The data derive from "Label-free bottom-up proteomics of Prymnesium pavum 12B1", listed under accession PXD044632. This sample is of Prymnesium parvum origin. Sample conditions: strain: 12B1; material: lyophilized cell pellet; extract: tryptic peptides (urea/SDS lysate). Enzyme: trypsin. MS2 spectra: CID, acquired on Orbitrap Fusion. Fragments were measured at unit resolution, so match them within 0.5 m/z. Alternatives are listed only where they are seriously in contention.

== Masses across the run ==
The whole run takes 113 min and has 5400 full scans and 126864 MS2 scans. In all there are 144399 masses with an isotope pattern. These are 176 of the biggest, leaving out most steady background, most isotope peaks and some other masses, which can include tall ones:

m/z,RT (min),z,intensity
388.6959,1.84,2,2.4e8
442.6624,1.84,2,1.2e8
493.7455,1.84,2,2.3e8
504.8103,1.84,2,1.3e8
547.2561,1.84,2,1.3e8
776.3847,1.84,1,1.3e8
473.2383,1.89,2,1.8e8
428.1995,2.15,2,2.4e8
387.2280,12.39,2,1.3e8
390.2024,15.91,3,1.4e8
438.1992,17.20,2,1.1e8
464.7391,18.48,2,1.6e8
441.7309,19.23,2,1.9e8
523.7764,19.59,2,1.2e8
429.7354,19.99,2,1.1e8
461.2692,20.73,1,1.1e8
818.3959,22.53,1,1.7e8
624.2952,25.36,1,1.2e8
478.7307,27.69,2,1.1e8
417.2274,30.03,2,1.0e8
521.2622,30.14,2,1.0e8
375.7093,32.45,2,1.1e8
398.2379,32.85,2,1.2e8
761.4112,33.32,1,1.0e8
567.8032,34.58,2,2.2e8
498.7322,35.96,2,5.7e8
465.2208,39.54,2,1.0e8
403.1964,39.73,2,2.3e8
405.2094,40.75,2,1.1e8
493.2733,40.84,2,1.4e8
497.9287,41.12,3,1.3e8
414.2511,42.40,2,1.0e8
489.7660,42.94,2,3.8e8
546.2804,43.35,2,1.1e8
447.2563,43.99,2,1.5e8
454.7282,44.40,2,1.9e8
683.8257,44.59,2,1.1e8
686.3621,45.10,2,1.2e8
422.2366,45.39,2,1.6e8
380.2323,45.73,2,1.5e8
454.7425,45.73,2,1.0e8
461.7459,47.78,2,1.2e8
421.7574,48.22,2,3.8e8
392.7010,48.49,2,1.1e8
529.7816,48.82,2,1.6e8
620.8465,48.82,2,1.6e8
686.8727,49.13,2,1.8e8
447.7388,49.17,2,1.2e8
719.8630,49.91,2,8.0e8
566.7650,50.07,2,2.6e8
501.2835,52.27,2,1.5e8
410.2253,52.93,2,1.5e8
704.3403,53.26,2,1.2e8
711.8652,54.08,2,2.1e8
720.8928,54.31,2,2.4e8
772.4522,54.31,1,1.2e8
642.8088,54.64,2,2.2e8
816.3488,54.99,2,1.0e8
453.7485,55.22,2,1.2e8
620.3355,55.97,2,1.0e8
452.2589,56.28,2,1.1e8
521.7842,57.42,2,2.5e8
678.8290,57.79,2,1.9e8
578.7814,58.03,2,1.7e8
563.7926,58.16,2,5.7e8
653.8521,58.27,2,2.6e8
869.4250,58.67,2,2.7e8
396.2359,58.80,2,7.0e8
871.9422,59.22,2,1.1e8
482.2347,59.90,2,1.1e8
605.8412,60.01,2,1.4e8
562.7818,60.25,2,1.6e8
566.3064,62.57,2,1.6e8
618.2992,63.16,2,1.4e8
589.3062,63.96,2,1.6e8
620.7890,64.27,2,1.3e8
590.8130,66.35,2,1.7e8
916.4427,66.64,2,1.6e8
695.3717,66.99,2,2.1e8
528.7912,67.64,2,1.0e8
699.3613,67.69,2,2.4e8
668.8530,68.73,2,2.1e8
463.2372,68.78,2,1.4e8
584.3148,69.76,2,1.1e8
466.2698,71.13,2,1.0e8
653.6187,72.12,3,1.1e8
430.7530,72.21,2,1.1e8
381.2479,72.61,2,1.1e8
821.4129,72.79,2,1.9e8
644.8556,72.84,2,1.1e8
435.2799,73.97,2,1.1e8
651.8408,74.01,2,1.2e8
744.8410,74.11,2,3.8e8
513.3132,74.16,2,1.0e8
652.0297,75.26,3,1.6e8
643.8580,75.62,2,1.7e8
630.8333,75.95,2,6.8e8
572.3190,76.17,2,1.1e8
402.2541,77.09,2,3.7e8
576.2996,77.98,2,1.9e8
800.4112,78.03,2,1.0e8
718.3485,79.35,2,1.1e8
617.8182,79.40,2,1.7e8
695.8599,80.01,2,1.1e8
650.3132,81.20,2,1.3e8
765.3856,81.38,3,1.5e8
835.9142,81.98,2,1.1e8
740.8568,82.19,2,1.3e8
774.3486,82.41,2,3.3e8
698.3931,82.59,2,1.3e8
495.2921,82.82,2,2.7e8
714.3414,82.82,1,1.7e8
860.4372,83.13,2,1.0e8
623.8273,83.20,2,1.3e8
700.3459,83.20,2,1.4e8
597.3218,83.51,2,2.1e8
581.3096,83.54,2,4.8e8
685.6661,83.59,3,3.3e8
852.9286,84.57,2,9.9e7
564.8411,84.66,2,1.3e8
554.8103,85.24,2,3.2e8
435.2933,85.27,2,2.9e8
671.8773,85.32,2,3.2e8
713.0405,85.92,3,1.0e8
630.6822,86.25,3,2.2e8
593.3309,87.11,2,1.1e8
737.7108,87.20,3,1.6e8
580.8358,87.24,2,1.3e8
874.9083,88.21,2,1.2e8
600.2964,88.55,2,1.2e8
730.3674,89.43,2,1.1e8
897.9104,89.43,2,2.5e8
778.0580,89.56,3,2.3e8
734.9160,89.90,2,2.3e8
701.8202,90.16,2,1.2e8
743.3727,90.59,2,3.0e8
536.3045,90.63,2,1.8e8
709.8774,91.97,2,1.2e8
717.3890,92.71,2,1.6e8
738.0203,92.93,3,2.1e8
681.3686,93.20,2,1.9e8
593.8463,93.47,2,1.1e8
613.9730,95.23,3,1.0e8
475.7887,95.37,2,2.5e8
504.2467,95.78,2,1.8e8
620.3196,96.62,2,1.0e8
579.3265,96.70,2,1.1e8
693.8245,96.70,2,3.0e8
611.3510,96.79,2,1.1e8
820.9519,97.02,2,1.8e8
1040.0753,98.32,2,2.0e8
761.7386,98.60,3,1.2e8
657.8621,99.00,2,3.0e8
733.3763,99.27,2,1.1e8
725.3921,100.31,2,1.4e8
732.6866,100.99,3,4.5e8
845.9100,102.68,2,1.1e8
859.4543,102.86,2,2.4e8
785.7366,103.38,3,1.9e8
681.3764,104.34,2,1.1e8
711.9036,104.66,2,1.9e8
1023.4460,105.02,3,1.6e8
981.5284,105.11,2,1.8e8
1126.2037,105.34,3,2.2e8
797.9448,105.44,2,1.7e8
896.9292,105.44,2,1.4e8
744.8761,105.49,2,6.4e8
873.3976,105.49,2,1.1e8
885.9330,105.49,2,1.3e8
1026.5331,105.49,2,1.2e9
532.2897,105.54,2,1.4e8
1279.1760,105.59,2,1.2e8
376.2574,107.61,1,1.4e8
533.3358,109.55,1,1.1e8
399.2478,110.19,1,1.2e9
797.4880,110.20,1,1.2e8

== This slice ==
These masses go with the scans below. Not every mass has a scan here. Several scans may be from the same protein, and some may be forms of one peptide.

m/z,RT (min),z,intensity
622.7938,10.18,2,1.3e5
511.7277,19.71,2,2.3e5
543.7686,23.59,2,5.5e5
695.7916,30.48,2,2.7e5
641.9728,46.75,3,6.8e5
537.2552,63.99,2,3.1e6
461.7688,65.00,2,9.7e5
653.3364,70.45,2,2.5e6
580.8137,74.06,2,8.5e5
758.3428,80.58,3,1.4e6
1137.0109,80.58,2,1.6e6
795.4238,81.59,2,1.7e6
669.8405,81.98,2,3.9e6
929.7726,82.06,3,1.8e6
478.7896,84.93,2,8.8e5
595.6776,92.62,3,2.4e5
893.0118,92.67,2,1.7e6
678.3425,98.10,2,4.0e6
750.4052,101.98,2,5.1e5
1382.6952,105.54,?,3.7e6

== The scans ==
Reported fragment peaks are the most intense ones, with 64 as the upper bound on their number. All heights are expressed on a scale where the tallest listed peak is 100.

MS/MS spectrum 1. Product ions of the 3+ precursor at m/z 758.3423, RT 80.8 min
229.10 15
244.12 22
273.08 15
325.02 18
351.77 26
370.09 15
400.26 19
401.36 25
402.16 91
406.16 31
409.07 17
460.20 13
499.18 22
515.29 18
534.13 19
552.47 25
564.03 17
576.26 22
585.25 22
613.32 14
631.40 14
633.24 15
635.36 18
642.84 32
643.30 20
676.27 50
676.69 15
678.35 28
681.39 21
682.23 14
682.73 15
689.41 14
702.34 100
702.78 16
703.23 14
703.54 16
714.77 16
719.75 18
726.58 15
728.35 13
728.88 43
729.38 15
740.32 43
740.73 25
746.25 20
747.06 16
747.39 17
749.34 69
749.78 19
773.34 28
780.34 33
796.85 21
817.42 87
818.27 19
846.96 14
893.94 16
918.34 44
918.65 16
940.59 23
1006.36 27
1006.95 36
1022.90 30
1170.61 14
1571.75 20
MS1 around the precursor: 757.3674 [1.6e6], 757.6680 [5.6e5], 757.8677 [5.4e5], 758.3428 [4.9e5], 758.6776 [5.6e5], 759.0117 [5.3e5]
First choice: EVPGAQVVC[Carbamidomethyl]SAADATDPAQC[Carbamidomethyl]AR
Posterior probability: 90%
Source protein: Uncharacterized protein (AB1Y20_021467, A0AB34JK76)
Matched peaks: 406.16 -> y3, 534.13 -> y4, 702.34 -> y6, 351.77 -> y6++, 817.42 -> y7, 918.34 -> y8, 796.85 -> y15++, 1022.90 -> y20++, 229.10 -> b2, 681.39 -> b7, 780.34 -> b8, 940.59 -> b9, 585.25 -> b12++, 642.84 -> b13++, 678.35 -> b14++, 728.88 -> b15++, 1571.75 -> b16, 576.26 -> b12-H2O++, 818.27 -> y7 isotope

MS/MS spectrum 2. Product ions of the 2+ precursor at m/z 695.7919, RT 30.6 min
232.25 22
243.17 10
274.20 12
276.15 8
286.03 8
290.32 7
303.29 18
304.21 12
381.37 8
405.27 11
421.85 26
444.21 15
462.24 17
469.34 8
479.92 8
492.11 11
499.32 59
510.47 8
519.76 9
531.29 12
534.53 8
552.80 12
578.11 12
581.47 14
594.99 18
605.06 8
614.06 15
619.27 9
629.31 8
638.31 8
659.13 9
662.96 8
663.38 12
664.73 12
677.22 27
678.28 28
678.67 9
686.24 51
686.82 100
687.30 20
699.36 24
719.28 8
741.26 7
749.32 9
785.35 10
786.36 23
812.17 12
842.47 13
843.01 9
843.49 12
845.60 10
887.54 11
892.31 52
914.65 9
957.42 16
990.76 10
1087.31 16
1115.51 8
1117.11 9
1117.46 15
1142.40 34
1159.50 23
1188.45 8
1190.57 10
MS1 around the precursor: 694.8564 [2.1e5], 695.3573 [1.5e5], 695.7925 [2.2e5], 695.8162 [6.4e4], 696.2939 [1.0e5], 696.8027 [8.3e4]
First choice: LC[Carbamidomethyl]C[Carbamidomethyl]NDNDPAVGR
Posterior probability: 99%
Source protein: Sialate O-acetylesterase domain-containing protein (AB1Y20_017244, A0AB34JNG1)
Matched peaks: 232.25 -> y2, 499.32 -> y5, 957.42 -> y9, 1117.46 -> y10, 274.20 -> b2, 663.38 -> b5, 892.31 -> b7, 1159.50 -> b10, 1142.40 -> b10-NH3, 749.32 -> a6, 1188.45 -> a11, 686.82 -> precursor-H2O++

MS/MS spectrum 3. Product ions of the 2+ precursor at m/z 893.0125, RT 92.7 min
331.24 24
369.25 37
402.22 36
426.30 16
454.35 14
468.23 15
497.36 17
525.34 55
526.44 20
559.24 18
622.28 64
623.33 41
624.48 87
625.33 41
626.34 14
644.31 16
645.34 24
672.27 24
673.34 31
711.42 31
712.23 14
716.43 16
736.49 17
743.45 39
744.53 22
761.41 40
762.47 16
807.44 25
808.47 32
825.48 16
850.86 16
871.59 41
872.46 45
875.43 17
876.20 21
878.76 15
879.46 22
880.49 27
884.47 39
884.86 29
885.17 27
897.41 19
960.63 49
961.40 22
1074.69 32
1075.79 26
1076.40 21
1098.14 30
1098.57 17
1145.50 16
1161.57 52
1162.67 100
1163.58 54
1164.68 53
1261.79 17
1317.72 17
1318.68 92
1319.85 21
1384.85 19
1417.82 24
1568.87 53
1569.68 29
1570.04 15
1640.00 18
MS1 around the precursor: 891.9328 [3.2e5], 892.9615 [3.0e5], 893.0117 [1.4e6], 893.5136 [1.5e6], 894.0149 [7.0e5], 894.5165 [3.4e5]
First choice: AVVVVGVSNAPGLGYAIAK
Posterior probability: 99%
Source protein: Uncharacterized protein (AB1Y20_021467, A0AB34JK76)
Matched peaks: 331.24 -> y3, 402.22 -> y4, 622.28 -> y6, 960.63 -> y10, 1074.69 -> y11, 1161.57 -> y12, 1317.72 -> y14, 369.25 -> b4, 468.23 -> b5, 525.34 -> b6, 624.48 -> b7, 711.42 -> b8, 825.48 -> b9, 807.44 -> b9-H2O, 879.46 -> b10-NH3, 497.36 -> a6, 526.44 -> b6 isotope, 625.33 -> b7 isotope, 712.23 -> b8 isotope, 1075.79 -> y11 isotope

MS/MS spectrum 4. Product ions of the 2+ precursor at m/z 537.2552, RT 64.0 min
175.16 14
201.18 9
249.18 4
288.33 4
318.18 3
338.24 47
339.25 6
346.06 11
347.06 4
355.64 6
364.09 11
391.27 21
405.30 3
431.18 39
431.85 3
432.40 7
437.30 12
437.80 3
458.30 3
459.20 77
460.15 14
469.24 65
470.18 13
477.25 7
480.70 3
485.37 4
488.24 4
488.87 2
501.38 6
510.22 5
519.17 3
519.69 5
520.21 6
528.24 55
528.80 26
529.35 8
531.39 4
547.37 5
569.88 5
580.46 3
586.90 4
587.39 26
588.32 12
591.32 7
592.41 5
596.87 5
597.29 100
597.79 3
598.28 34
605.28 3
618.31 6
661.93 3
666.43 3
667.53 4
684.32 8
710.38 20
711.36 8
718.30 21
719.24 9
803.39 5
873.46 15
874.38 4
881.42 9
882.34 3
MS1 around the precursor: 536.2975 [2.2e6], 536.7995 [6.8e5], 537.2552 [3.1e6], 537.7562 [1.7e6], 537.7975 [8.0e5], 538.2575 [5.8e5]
First choice: EAYIQMYR
Posterior probability: 99%
Source protein: PSI-F (AB1Y20_001392, A0AB34KCF5)
Matched peaks: 175.16 -> y1, 338.24 -> y2, 469.24 -> y3, 597.29 -> y4, 710.38 -> y5, 873.46 -> y6, 437.30 -> y6++, 201.18 -> b2, 364.09 -> b3, 477.25 -> b4, 605.28 -> b5, 346.06 -> b3-H2O, 459.20 -> b4-H2O, 587.39 -> b5-H2O, 718.30 -> b6-H2O, 881.42 -> b7-H2O, 528.24 -> precursor-H2O++, 460.15 -> b4-H2O isotope, 470.18 -> y3 isotope, 711.36 -> y5 isotope, 719.24 -> b6-H2O isotope, 874.38 -> y6 isotope

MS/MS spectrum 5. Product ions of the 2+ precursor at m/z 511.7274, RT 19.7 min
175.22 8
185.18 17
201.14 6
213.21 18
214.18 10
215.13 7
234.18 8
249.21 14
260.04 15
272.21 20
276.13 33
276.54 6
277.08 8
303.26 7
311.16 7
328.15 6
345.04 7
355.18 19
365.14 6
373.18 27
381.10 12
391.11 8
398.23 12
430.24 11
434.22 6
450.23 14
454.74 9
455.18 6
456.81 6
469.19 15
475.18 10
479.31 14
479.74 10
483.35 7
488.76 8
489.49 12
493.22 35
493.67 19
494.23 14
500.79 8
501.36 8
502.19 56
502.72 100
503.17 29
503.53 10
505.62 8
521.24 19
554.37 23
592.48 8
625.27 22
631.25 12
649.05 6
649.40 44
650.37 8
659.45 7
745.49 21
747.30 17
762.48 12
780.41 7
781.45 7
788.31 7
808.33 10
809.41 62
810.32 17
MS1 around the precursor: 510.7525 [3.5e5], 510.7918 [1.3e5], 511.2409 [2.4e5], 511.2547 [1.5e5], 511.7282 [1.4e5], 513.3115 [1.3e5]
First choice: GPNEAYDTR
Posterior probability: 99%
Source protein: Uncharacterized protein (AB1Y20_000927, A0AB34K6S2)
Matched peaks: 175.22 -> y1, 276.13 -> y2, 391.11 -> y3, 554.37 -> y4, 625.27 -> y5, 483.35 -> y8++, 398.23 -> b4, 469.19 -> b5, 747.30 -> b7, 373.18 -> y3-H2O, 381.10 -> b4-NH3, 502.72 -> precursor-H2O++

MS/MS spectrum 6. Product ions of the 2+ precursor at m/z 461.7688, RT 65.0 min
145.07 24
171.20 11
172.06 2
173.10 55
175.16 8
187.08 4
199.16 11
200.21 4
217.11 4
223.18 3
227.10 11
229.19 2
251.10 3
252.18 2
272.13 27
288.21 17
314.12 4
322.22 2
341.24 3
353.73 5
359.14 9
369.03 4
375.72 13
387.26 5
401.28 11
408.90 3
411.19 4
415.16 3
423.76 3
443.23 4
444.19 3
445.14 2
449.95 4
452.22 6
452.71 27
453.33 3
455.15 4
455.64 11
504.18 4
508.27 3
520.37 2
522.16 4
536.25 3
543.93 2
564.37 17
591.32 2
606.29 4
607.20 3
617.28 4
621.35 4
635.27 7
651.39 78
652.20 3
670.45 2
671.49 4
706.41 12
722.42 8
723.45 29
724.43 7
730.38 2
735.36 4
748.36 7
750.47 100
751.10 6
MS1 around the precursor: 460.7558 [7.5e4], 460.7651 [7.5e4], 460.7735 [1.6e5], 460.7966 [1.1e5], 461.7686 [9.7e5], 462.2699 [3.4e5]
First choice: TAVSYLIR
Posterior probability: 99%
Source protein: Gamma-soluble NSF attachment protein (AB1Y20_018208, A0AB34JQ90)
Matched peaks: 175.16 -> y1, 288.21 -> y2, 401.28 -> y3, 564.37 -> y4, 651.39 -> y5, 750.47 -> y6, 375.72 -> y6++, 173.10 -> b2, 272.13 -> b3, 359.14 -> b4, 522.16 -> b5, 635.27 -> b6, 748.36 -> b7, 341.24 -> b4-H2O, 504.18 -> b5-H2O, 617.28 -> b6-H2O, 730.38 -> b7-H2O, 145.07 -> a2, 452.71 -> precursor-H2O++, 652.20 -> y5 isotope

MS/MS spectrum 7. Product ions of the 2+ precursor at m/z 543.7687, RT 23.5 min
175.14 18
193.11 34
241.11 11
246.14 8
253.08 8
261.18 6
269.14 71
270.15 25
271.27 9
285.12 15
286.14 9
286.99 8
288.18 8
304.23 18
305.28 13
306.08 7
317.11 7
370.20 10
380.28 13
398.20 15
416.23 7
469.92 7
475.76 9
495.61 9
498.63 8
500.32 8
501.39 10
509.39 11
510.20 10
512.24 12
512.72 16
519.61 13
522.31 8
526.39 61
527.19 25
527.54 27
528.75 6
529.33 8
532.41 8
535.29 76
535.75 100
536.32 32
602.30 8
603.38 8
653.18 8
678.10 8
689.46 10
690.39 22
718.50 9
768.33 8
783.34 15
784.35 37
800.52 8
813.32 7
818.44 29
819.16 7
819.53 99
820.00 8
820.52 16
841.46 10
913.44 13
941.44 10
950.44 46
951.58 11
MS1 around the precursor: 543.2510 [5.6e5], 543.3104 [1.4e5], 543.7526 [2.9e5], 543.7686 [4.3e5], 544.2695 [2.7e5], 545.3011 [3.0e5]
First choice: HMESAATLAR
Posterior probability: 99%
Source protein: Gamma-soluble NSF attachment protein (AB1Y20_018208, A0AB34JQ90)
Matched peaks: 175.14 -> y1, 246.14 -> y2, 602.30 -> y6, 689.46 -> y7, 818.44 -> y8, 269.14 -> b2, 398.20 -> b3, 841.46 -> b8, 800.52 -> y8-H2O, 380.28 -> b3-H2O, 241.11 -> a2, 370.20 -> a3, 813.32 -> a8, 535.75 -> precursor-NH3++

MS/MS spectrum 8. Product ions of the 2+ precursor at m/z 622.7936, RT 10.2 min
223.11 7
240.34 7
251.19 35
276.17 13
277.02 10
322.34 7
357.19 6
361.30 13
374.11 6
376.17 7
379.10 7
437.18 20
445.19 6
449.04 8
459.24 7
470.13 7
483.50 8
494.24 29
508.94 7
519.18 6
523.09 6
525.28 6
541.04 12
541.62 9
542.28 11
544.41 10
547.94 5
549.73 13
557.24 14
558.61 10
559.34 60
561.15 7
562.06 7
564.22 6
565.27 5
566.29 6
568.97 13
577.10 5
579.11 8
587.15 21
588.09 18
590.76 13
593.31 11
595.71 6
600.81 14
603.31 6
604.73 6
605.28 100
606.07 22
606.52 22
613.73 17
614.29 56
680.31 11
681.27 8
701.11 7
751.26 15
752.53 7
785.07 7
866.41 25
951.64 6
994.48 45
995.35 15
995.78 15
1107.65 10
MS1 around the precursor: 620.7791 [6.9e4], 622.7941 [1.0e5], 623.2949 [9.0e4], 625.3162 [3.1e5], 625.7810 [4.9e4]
First choice: HLQDASTSETR
Posterior probability: 99%
Source protein: Transcription initiation factor IIF subunit alpha (AB1Y20_003630, A0AB34J7F4)
Matched peaks: 276.17 -> y2, 593.31 -> y5, 680.31 -> y6, 751.26 -> y7, 376.17 -> y7++, 866.41 -> y8, 994.48 -> y9, 1107.65 -> y10, 251.19 -> b2, 379.10 -> b3, 494.24 -> b4, 565.27 -> b5, 361.30 -> b3-H2O, 223.11 -> a2, 614.29 -> precursor-H2O++, 995.35 -> y9 isotope

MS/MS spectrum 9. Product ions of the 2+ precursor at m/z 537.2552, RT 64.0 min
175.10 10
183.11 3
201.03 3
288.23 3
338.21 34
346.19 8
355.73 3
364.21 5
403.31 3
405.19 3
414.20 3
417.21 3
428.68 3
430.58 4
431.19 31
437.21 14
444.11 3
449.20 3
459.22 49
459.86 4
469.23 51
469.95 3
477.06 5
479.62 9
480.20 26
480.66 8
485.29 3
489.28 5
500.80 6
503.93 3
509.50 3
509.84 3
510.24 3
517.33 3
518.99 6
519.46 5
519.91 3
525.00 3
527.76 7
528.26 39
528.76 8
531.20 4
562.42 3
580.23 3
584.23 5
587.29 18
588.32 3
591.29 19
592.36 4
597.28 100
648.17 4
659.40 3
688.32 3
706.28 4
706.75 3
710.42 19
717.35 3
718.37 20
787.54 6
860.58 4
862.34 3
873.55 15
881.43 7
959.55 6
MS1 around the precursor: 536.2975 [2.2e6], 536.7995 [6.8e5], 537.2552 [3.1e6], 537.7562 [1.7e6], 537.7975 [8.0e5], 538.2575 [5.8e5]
Same precursor as scan 4 and at about the same time. Shared peaks include scan 4's b3, y1, y2, y3, y4, y5, y6 and y6++.
First choice: EAYIQMYR
Posterior probability: 99%
Source protein: PSI-F (AB1Y20_001392, A0AB34KCF5)
Matched peaks: 175.10 -> y1, 338.21 -> y2, 469.23 -> y3, 597.28 -> y4, 710.42 -> y5, 355.73 -> y5++, 873.55 -> y6, 437.21 -> y6++, 201.03 -> b2, 364.21 -> b3, 580.23 -> y4-NH3, 183.11 -> b2-H2O, 346.19 -> b3-H2O, 459.22 -> b4-H2O, 587.29 -> b5-H2O, 718.37 -> b6-H2O, 881.43 -> b7-H2O, 528.26 -> precursor-H2O++

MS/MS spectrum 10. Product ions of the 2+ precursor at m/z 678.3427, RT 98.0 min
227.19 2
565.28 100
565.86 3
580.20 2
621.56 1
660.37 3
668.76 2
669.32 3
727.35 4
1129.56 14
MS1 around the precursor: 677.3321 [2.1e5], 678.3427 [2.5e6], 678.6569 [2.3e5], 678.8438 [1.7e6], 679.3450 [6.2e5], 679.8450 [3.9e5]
First choice: LLPC[Carbamidomethyl]QTFAFMK
Posterior probability: 60%
Source protein: PSI-F (AB1Y20_001392, A0AB34KCF5), if the peptide is right
Matched peaks: 1129.56 -> y9, 565.28 -> y9++, 227.19 -> b2, 727.35 -> y6-NH3, 669.32 -> precursor-H2O++

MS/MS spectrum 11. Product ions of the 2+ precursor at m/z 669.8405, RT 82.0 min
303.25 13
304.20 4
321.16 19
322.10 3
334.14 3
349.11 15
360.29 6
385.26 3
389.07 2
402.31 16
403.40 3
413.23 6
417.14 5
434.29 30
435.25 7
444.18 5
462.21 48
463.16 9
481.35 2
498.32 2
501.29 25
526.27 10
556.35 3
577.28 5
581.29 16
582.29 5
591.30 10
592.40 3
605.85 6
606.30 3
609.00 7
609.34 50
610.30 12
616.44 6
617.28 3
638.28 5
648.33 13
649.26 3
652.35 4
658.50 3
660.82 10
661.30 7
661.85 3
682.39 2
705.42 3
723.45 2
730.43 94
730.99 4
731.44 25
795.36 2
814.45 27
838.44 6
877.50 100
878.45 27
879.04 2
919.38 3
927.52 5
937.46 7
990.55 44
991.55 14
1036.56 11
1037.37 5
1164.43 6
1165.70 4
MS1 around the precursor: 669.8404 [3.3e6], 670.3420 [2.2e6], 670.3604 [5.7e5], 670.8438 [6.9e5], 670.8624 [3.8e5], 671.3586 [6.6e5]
First choice: GAGYLFGGDVVQR
Posterior probability: 99%
Source protein: Serine/threonine-protein phosphatase (AB1Y20_017213, A0AB34IBV5)
Matched peaks: 303.25 -> y2, 402.31 -> y3, 501.29 -> y4, 616.44 -> y5, 730.43 -> y7, 877.50 -> y8, 990.55 -> y9, 605.85 -> y11++, 349.11 -> b4, 462.21 -> b5, 609.34 -> b6, 723.45 -> b8, 838.44 -> b9, 937.46 -> b10, 1036.56 -> b11, 385.26 -> y3-NH3, 444.18 -> b5-H2O, 591.30 -> b6-H2O, 648.33 -> b7-H2O, 705.42 -> b8-H2O, 919.38 -> b10-H2O, 321.16 -> a4, 434.29 -> a5, 660.82 -> precursor-H2O++, 403.40 -> y3 isotope, 463.16 -> b5 isotope, 592.40 -> b6-H2O isotope, 610.30 -> b6 isotope, 617.28 -> y5 isotope, 649.26 -> b7-H2O isotope, 878.45 -> y8 isotope, 991.55 -> y9 isotope, 1037.37 -> b11 isotope

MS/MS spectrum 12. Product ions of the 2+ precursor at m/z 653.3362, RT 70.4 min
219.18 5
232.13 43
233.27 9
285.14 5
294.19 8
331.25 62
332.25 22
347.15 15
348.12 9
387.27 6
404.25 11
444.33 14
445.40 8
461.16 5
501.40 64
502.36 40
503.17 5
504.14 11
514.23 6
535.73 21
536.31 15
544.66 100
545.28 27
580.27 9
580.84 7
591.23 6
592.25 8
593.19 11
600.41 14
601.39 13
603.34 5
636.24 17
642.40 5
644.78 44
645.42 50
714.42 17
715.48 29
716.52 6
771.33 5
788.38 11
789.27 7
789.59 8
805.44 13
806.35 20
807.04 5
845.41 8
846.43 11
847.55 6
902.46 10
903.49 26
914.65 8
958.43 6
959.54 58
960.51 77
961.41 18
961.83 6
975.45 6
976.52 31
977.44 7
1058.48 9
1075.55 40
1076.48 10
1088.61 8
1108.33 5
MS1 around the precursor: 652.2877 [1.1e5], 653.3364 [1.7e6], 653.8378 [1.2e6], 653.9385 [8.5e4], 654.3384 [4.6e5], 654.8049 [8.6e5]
First choice: FAQGGMNVGIVGR
Posterior probability: 99%
Source protein: Uncharacterized protein (AB1Y20_021467, A0AB34JK76)
Matched peaks: 232.13 -> y2, 331.25 -> y3, 444.33 -> y4, 501.40 -> y5, 600.41 -> y6, 714.42 -> y7, 902.46 -> y9, 959.54 -> y10, 544.66 -> y11++, 219.18 -> b2, 347.15 -> b3, 404.25 -> b4, 461.16 -> b5, 592.25 -> b6, 805.44 -> b8, 975.45 -> b10, 387.27 -> b4-NH3, 788.38 -> b8-NH3, 958.43 -> b10-NH3, 644.78 -> precursor-H2O++

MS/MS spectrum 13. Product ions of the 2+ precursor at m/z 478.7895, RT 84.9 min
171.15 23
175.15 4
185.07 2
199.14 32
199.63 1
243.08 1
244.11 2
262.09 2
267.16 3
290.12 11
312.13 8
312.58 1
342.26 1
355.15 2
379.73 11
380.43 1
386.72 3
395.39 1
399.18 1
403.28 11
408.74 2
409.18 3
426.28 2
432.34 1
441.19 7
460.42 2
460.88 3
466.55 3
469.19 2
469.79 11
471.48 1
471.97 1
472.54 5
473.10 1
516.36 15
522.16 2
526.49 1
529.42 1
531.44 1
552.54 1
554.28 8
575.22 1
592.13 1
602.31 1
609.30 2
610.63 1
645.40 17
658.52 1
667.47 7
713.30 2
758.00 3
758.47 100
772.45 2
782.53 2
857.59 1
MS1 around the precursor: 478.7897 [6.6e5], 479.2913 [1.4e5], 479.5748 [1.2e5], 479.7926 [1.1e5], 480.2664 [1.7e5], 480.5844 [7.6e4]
First choice: VVLELLDR
Posterior probability: 99%
Source protein: Uncharacterized protein (AB1Y20_000204, A0AB34K5Q0)
Matched peaks: 175.15 -> y1, 290.12 -> y2, 403.28 -> y3, 516.36 -> y4, 645.40 -> y5, 758.47 -> y6, 379.73 -> y6++, 199.14 -> b2, 312.13 -> b3, 441.19 -> b4, 554.28 -> b5, 667.47 -> b6, 782.53 -> b7, 171.15 -> a2, 469.79 -> precursor-H2O++

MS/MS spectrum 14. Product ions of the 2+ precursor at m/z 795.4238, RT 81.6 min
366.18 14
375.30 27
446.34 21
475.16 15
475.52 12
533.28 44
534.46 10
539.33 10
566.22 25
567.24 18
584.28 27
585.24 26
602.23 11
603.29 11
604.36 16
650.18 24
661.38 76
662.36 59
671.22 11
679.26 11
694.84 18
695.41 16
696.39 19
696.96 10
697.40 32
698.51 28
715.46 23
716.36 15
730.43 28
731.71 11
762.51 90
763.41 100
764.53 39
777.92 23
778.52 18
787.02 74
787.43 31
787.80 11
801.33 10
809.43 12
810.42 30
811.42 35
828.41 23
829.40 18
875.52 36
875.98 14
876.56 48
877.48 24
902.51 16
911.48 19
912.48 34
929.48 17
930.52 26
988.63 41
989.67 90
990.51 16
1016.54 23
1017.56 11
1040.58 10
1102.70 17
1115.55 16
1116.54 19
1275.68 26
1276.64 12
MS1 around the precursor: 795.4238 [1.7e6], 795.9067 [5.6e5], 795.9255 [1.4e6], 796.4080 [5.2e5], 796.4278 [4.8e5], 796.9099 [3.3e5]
First choice: EAGSGSILITGASASLR
Posterior probability: 99%
Source protein: Uncharacterized protein (AB1Y20_021467, A0AB34JK76)
Matched peaks: 375.30 -> y3, 446.34 -> y4, 533.28 -> y5, 604.36 -> y6, 661.38 -> y7, 762.51 -> y8, 875.52 -> y9, 988.63 -> y10, 695.41 -> y15++, 602.23 -> b7, 715.46 -> b8, 828.41 -> b9, 929.48 -> b10, 584.28 -> b7-H2O, 697.40 -> b8-H2O, 810.42 -> b9-H2O, 911.48 -> b10-H2O, 534.46 -> y5 isotope

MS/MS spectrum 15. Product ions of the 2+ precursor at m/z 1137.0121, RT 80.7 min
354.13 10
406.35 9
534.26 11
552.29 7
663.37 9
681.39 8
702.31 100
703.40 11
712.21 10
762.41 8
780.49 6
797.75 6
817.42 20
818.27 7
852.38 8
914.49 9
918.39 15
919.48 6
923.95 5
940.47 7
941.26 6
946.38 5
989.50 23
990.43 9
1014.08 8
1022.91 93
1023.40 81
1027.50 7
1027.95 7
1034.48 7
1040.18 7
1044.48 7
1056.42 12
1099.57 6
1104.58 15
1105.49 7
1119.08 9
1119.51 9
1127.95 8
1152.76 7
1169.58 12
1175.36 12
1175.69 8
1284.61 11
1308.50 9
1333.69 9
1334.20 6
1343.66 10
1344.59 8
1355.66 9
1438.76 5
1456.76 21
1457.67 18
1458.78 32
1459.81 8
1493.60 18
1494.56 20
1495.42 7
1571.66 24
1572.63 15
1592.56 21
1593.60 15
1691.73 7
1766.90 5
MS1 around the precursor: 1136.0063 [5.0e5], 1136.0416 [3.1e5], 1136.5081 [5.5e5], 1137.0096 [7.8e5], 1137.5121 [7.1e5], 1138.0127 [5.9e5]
The same neutral mass as scan 1, in a different charge state and at about the same time. The peaks in common include that scan's b9, b16, y3, y4, y6, y7, y8 and y20++.
First choice: EVPGAQVVC[Carbamidomethyl]SAADATDPAQC[Carbamidomethyl]AR
Posterior probability: 99%
Source protein: Uncharacterized protein (AB1Y20_021467, A0AB34JK76)
Matched peaks: 406.35 -> y3, 534.26 -> y4, 702.31 -> y6, 817.42 -> y7, 918.39 -> y8, 989.50 -> y9, 1104.58 -> y10, 1175.69 -> y11, 1333.69 -> y13, 1493.60 -> y14, 1592.56 -> y15, 1691.73 -> y16, 1022.91 -> y20++, 681.39 -> b7, 780.49 -> b8, 940.47 -> b9, 1027.50 -> b10, 1169.58 -> b12, 1284.61 -> b13, 1355.66 -> b14, 1456.76 -> b15, 1571.66 -> b16, 1014.08 -> y20-H2O++, 663.37 -> b7-H2O, 762.41 -> b8-H2O, 1438.76 -> b15-H2O, 1127.95 -> precursor-H2O++, 703.40 -> y6 isotope, 818.27 -> y7 isotope, 919.48 -> y8 isotope, 990.43 -> y9 isotope, 1105.49 -> y10 isotope, 1457.67 -> b15 isotope, 1494.56 -> y14 isotope, 1572.63 -> b16 isotope, 1593.60 -> y15 isotope

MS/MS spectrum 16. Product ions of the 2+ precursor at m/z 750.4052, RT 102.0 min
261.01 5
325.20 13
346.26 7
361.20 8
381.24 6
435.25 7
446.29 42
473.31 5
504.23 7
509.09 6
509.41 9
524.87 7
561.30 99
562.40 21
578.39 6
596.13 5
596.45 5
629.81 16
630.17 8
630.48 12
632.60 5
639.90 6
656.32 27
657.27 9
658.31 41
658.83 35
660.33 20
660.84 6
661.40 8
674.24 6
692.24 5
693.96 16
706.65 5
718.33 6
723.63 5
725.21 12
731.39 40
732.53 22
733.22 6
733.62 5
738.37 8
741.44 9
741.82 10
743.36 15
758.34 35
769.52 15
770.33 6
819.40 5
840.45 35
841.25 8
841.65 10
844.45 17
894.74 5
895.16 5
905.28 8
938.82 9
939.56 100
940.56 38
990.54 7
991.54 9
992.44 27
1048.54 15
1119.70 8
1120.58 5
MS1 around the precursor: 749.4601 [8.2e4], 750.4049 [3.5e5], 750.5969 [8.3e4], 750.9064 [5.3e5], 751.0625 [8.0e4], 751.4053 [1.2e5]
First choice: [Acetyl]-AAPVQFIAVDPTTK
Posterior probability: 99%
Source protein: GB1/RHD3-type G domain-containing protein (AB1Y20_018154, A0AB34JQP7)
Matched peaks: 446.29 -> y4, 561.30 -> y5, 660.33 -> y6, 731.39 -> y7, 844.45 -> y8, 991.54 -> y9, 1119.70 -> y10, 658.31 -> y12++, 693.96 -> y13++, 381.24 -> b4, 509.41 -> b5, 656.32 -> b6, 769.52 -> b7, 840.45 -> b8, 939.56 -> b9, 562.40 -> y5 isotope, 657.27 -> b6 isotope, 732.53 -> y7 isotope, 770.33 -> b7 isotope, 940.56 -> b9 isotope, 1120.58 -> y10 isotope

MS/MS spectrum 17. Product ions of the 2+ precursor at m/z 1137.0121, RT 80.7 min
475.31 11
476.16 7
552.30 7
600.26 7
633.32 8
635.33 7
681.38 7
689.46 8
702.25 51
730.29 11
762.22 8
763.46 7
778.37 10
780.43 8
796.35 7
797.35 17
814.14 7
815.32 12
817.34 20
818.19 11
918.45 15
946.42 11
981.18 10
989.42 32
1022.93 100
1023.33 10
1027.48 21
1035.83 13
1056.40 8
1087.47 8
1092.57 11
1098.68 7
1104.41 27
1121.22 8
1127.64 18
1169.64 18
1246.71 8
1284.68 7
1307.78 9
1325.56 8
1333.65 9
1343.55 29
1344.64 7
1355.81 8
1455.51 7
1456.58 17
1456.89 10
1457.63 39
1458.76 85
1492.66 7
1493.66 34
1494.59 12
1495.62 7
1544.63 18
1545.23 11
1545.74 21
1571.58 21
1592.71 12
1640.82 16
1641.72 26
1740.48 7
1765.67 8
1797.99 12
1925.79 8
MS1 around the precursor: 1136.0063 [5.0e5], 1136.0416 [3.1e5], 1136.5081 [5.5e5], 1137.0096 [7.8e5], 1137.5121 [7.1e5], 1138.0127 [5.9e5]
The same precursor as scan 15 and at about the same time. Recurring here: scan 15's y7, y8, y9, y10, y13, y14, y15 and y20++.
First choice: EVPGAQVVC[Carbamidomethyl]SAADATDPAQC[Carbamidomethyl]AR
Posterior probability: 99%
Source protein: Uncharacterized protein (AB1Y20_021467, A0AB34JK76)
Matched peaks: 702.25 -> y6, 817.34 -> y7, 918.45 -> y8, 989.42 -> y9, 1104.41 -> y10, 1246.71 -> y12, 1333.65 -> y13, 1493.66 -> y14, 1592.71 -> y15, 946.42 -> y18++, 1022.93 -> y20++, 681.38 -> b7, 780.43 -> b8, 1027.48 -> b10, 1098.68 -> b11, 1169.64 -> b12, 1284.68 -> b13, 1355.81 -> b14, 1456.58 -> b15, 1571.58 -> b16, 1087.47 -> y10-NH3, 762.22 -> b8-H2O, 1640.82 -> a17, 818.19 -> y7 isotope, 1494.59 -> y14 isotope

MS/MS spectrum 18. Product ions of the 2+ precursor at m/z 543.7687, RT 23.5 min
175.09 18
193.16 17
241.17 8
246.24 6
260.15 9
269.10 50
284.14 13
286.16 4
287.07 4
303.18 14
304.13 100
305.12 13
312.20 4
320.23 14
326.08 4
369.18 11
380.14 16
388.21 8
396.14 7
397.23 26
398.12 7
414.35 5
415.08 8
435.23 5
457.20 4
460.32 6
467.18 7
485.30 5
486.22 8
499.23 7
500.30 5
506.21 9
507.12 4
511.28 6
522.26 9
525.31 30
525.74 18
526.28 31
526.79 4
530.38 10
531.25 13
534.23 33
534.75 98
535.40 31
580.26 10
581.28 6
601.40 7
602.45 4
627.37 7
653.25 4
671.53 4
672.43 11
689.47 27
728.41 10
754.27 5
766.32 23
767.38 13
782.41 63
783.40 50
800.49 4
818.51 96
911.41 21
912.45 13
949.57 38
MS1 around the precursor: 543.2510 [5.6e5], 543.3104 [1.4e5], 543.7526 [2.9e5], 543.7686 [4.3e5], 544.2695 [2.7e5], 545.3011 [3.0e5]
Same precursor as scan 7 and at about the same time. The peaks in common include that scan's b2, y1, y2, y7 and y8.
First choice: HMESAATLAR
Posterior probability: 99%
Source protein: Gamma-soluble NSF attachment protein (AB1Y20_018208, A0AB34JQ90)
Matched peaks: 175.09 -> y1, 246.24 -> y2, 460.32 -> y4, 531.25 -> y5, 689.47 -> y7, 818.51 -> y8, 949.57 -> y9, 269.10 -> b2, 485.30 -> b4, 627.37 -> b6, 728.41 -> b7, 671.53 -> y7-H2O, 672.43 -> y7-NH3, 800.49 -> y8-H2O, 380.14 -> b3-H2O, 467.18 -> b4-H2O, 241.17 -> a2, 457.20 -> a4, 534.75 -> precursor-H2O++

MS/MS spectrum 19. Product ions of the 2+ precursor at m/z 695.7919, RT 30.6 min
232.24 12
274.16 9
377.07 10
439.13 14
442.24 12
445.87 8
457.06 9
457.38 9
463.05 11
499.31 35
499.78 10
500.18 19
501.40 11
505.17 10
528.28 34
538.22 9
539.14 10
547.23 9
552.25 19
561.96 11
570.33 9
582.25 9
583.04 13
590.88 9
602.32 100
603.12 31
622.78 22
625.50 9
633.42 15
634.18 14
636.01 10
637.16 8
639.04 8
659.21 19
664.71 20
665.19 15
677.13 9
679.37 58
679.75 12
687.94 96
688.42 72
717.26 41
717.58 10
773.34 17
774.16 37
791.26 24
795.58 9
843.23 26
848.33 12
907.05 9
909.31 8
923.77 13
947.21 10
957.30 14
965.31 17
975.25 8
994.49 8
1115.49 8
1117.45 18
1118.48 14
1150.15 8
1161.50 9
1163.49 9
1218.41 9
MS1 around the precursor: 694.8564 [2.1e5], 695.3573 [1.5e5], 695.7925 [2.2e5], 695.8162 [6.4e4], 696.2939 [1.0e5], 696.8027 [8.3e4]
Same precursor as scan 2 and at about the same time. Recurring here: that scan's b2, y2, y5, y9 and y10.
First choice: LC[Carbamidomethyl]C[Carbamidomethyl]NDNDPAVGR
Posterior probability: 90%
Source protein: Sialate O-acetylesterase domain-containing protein (AB1Y20_017244, A0AB34JNG1)
Matched peaks: 232.24 -> y2, 499.31 -> y5, 843.23 -> y8, 957.30 -> y9, 1117.45 -> y10, 639.04 -> y11++, 274.16 -> b2, 1118.48 -> y10 isotope

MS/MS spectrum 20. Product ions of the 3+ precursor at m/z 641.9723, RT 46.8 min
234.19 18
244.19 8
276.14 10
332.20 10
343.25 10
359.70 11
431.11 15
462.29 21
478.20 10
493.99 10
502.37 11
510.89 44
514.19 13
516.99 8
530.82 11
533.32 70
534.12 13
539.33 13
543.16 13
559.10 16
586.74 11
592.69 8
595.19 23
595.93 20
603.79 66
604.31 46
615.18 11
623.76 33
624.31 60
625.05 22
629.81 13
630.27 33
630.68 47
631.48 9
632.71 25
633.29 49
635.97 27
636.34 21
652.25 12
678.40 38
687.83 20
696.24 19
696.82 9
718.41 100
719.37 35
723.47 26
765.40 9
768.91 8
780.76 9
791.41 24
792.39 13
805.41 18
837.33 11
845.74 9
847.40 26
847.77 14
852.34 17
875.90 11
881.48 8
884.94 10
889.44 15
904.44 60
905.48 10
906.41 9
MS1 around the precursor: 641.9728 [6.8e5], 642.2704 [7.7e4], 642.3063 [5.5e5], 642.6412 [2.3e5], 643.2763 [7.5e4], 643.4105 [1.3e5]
First choice: GVDVHAVNNNGENAADLSK
Posterior probability: 99%
Source protein: Uncharacterized protein (AB1Y20_000204, A0AB34K5Q0)
Matched peaks: 234.19 -> y2, 462.29 -> y4, 533.32 -> y5, 604.31 -> y6, 718.41 -> y7, 847.40 -> y8, 904.44 -> y9, 623.76 -> y12++, 678.40 -> b7, 510.89 -> b10++, 539.33 -> b11++, 603.79 -> b12++, 696.24 -> b14++, 244.19 -> a3, 343.25 -> a4, 889.44 -> b18++ or b9-NH3, 636.34 -> precursor-H2O+++, 719.37 -> y7 isotope, 905.48 -> y9 isotope

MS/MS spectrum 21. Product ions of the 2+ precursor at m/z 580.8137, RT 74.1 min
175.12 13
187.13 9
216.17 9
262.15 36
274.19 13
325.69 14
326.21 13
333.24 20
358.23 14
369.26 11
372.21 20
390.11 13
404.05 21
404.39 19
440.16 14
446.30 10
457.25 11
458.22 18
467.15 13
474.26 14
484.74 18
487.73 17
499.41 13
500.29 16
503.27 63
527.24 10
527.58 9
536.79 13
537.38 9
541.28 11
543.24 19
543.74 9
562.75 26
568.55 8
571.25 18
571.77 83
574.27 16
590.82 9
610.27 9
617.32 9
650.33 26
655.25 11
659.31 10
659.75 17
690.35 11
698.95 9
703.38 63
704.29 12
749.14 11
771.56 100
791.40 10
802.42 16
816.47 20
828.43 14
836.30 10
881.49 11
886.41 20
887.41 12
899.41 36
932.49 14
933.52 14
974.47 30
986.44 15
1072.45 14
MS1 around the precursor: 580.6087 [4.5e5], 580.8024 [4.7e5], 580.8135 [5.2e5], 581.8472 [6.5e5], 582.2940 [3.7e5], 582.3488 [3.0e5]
First choice: SVSALEQLASR
Posterior probability: 99%
Source protein: Uncharacterized protein (AB1Y20_000204, A0AB34K5Q0)
Matched peaks: 175.12 -> y1, 262.15 -> y2, 333.24 -> y3, 446.30 -> y4, 574.27 -> y5, 703.38 -> y6, 816.47 -> y7, 887.41 -> y8, 974.47 -> y9, 487.73 -> y9++, 537.38 -> y10++, 187.13 -> b2, 274.19 -> b3, 458.22 -> b5, 828.43 -> b8, 899.41 -> b9, 986.44 -> b10, 440.16 -> b5-H2O, 881.49 -> b9-H2O, 571.77 -> precursor-H2O++, 704.29 -> y6 isotope

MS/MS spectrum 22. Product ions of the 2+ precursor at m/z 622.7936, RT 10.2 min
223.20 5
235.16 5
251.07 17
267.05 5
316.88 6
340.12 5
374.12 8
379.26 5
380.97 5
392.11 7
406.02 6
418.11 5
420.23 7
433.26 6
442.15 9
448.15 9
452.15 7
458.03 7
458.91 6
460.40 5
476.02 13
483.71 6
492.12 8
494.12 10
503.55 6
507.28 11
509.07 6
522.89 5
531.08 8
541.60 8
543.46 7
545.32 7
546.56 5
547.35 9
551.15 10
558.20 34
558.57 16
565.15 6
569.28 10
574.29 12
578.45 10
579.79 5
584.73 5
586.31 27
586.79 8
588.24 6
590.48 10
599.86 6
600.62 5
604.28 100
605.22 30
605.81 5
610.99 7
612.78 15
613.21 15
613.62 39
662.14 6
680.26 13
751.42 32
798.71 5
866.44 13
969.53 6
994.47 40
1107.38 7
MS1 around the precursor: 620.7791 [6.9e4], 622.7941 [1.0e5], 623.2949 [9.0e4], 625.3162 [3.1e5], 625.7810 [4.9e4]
The same precursor as scan 8 and at about the same time. Recurring here: that scan's b3, b4, b5, y6, y7, y8, y9 and y10.
First choice: HLQDASTSETR
Posterior probability: 99%
Source protein: Transcription initiation factor IIF subunit alpha (AB1Y20_003630, A0AB34J7F4)
Matched peaks: 492.12 -> y4, 680.26 -> y6, 751.42 -> y7, 866.44 -> y8, 994.47 -> y9, 1107.38 -> y10, 251.07 -> b2, 379.26 -> b3, 494.12 -> b4, 565.15 -> b5, 969.53 -> b9, 547.35 -> b5-H2O, 223.20 -> a2, 613.62 -> precursor-H2O++

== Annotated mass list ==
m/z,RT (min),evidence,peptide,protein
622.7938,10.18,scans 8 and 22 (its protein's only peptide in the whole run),HLQDASTSETR,Transcription initiation factor IIF subunit alpha (A0AB34J7F4) (rests on one peptide)
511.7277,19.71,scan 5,GPNEAYDTR,Uncharacterized protein (A0AB34K6S2)
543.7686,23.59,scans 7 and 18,HMESAATLAR,Gamma-soluble NSF attachment protein (A0AB34JQ90)
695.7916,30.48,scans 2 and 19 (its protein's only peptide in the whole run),LC[Carbamidomethyl]C[Carbamidomethyl]NDNDPAVGR,Sialate O-acetylesterase domain-containing protein (A0AB34JNG1) (rests on one peptide)
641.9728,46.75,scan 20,GVDVHAVNNNGENAADLSK,Uncharacterized protein (A0AB34K5Q0)
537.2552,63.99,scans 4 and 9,EAYIQMYR,PSI-F (A0AB34KCF5)
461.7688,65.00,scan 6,TAVSYLIR,Gamma-soluble NSF attachment protein (A0AB34JQ90)
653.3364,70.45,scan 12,FAQGGMNVGIVGR,Uncharacterized protein (A0AB34JK76)
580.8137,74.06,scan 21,SVSALEQLASR,Uncharacterized protein (A0AB34K5Q0)
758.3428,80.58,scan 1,EVPGAQVVC[Carbamidomethyl]SAADATDPAQC[Carbamidomethyl]AR,Uncharacterized protein (A0AB34JK76)
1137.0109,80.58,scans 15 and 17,EVPGAQVVC[Carbamidomethyl]SAADATDPAQC[Carbamidomethyl]AR,Uncharacterized protein (A0AB34JK76)
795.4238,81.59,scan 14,EAGSGSILITGASASLR,Uncharacterized protein (A0AB34JK76)
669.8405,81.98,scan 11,GAGYLFGGDVVQR,Serine/threonine-protein phosphatase (A0AB34IBV5)
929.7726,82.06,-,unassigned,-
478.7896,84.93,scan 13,VVLELLDR,Uncharacterized protein (A0AB34K5Q0)
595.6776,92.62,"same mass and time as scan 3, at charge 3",AVVVVGVSNAPGLGYAIAK,Uncharacterized protein (A0AB34JK76)
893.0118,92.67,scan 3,AVVVVGVSNAPGLGYAIAK,Uncharacterized protein (A0AB34JK76)
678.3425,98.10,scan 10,LLPC[Carbamidomethyl]QTFAFMK (uncertain),"PSI-F (A0AB34KCF5), if the peptide is right"
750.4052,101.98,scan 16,[Acetyl]-AAPVQFIAVDPTTK,GB1/RHD3-type G domain-containing protein (A0AB34JQP7)
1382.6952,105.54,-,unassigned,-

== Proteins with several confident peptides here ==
- Scans 1, 3, 12, 14, 15 and 17: 4 peptides of Uncharacterized protein (AB1Y20_021467, A0AB34JK76). These scans cover residues 48-66, 68-80, 95-116 and 177-193 of its 286 residues.
- Scans 6, 7 and 18: 2 peptides of Gamma-soluble NSF attachment protein (AB1Y20_018208, A0AB34JQ90). These scans cover residues 78-87 and 164-171 of its 344 residues.
- Scans 13, 20 and 21: 3 peptides of Uncharacterized protein (AB1Y20_000204, A0AB34K5Q0). These scans cover residues 169-179, 471-478 and 512-530 of its 585 residues.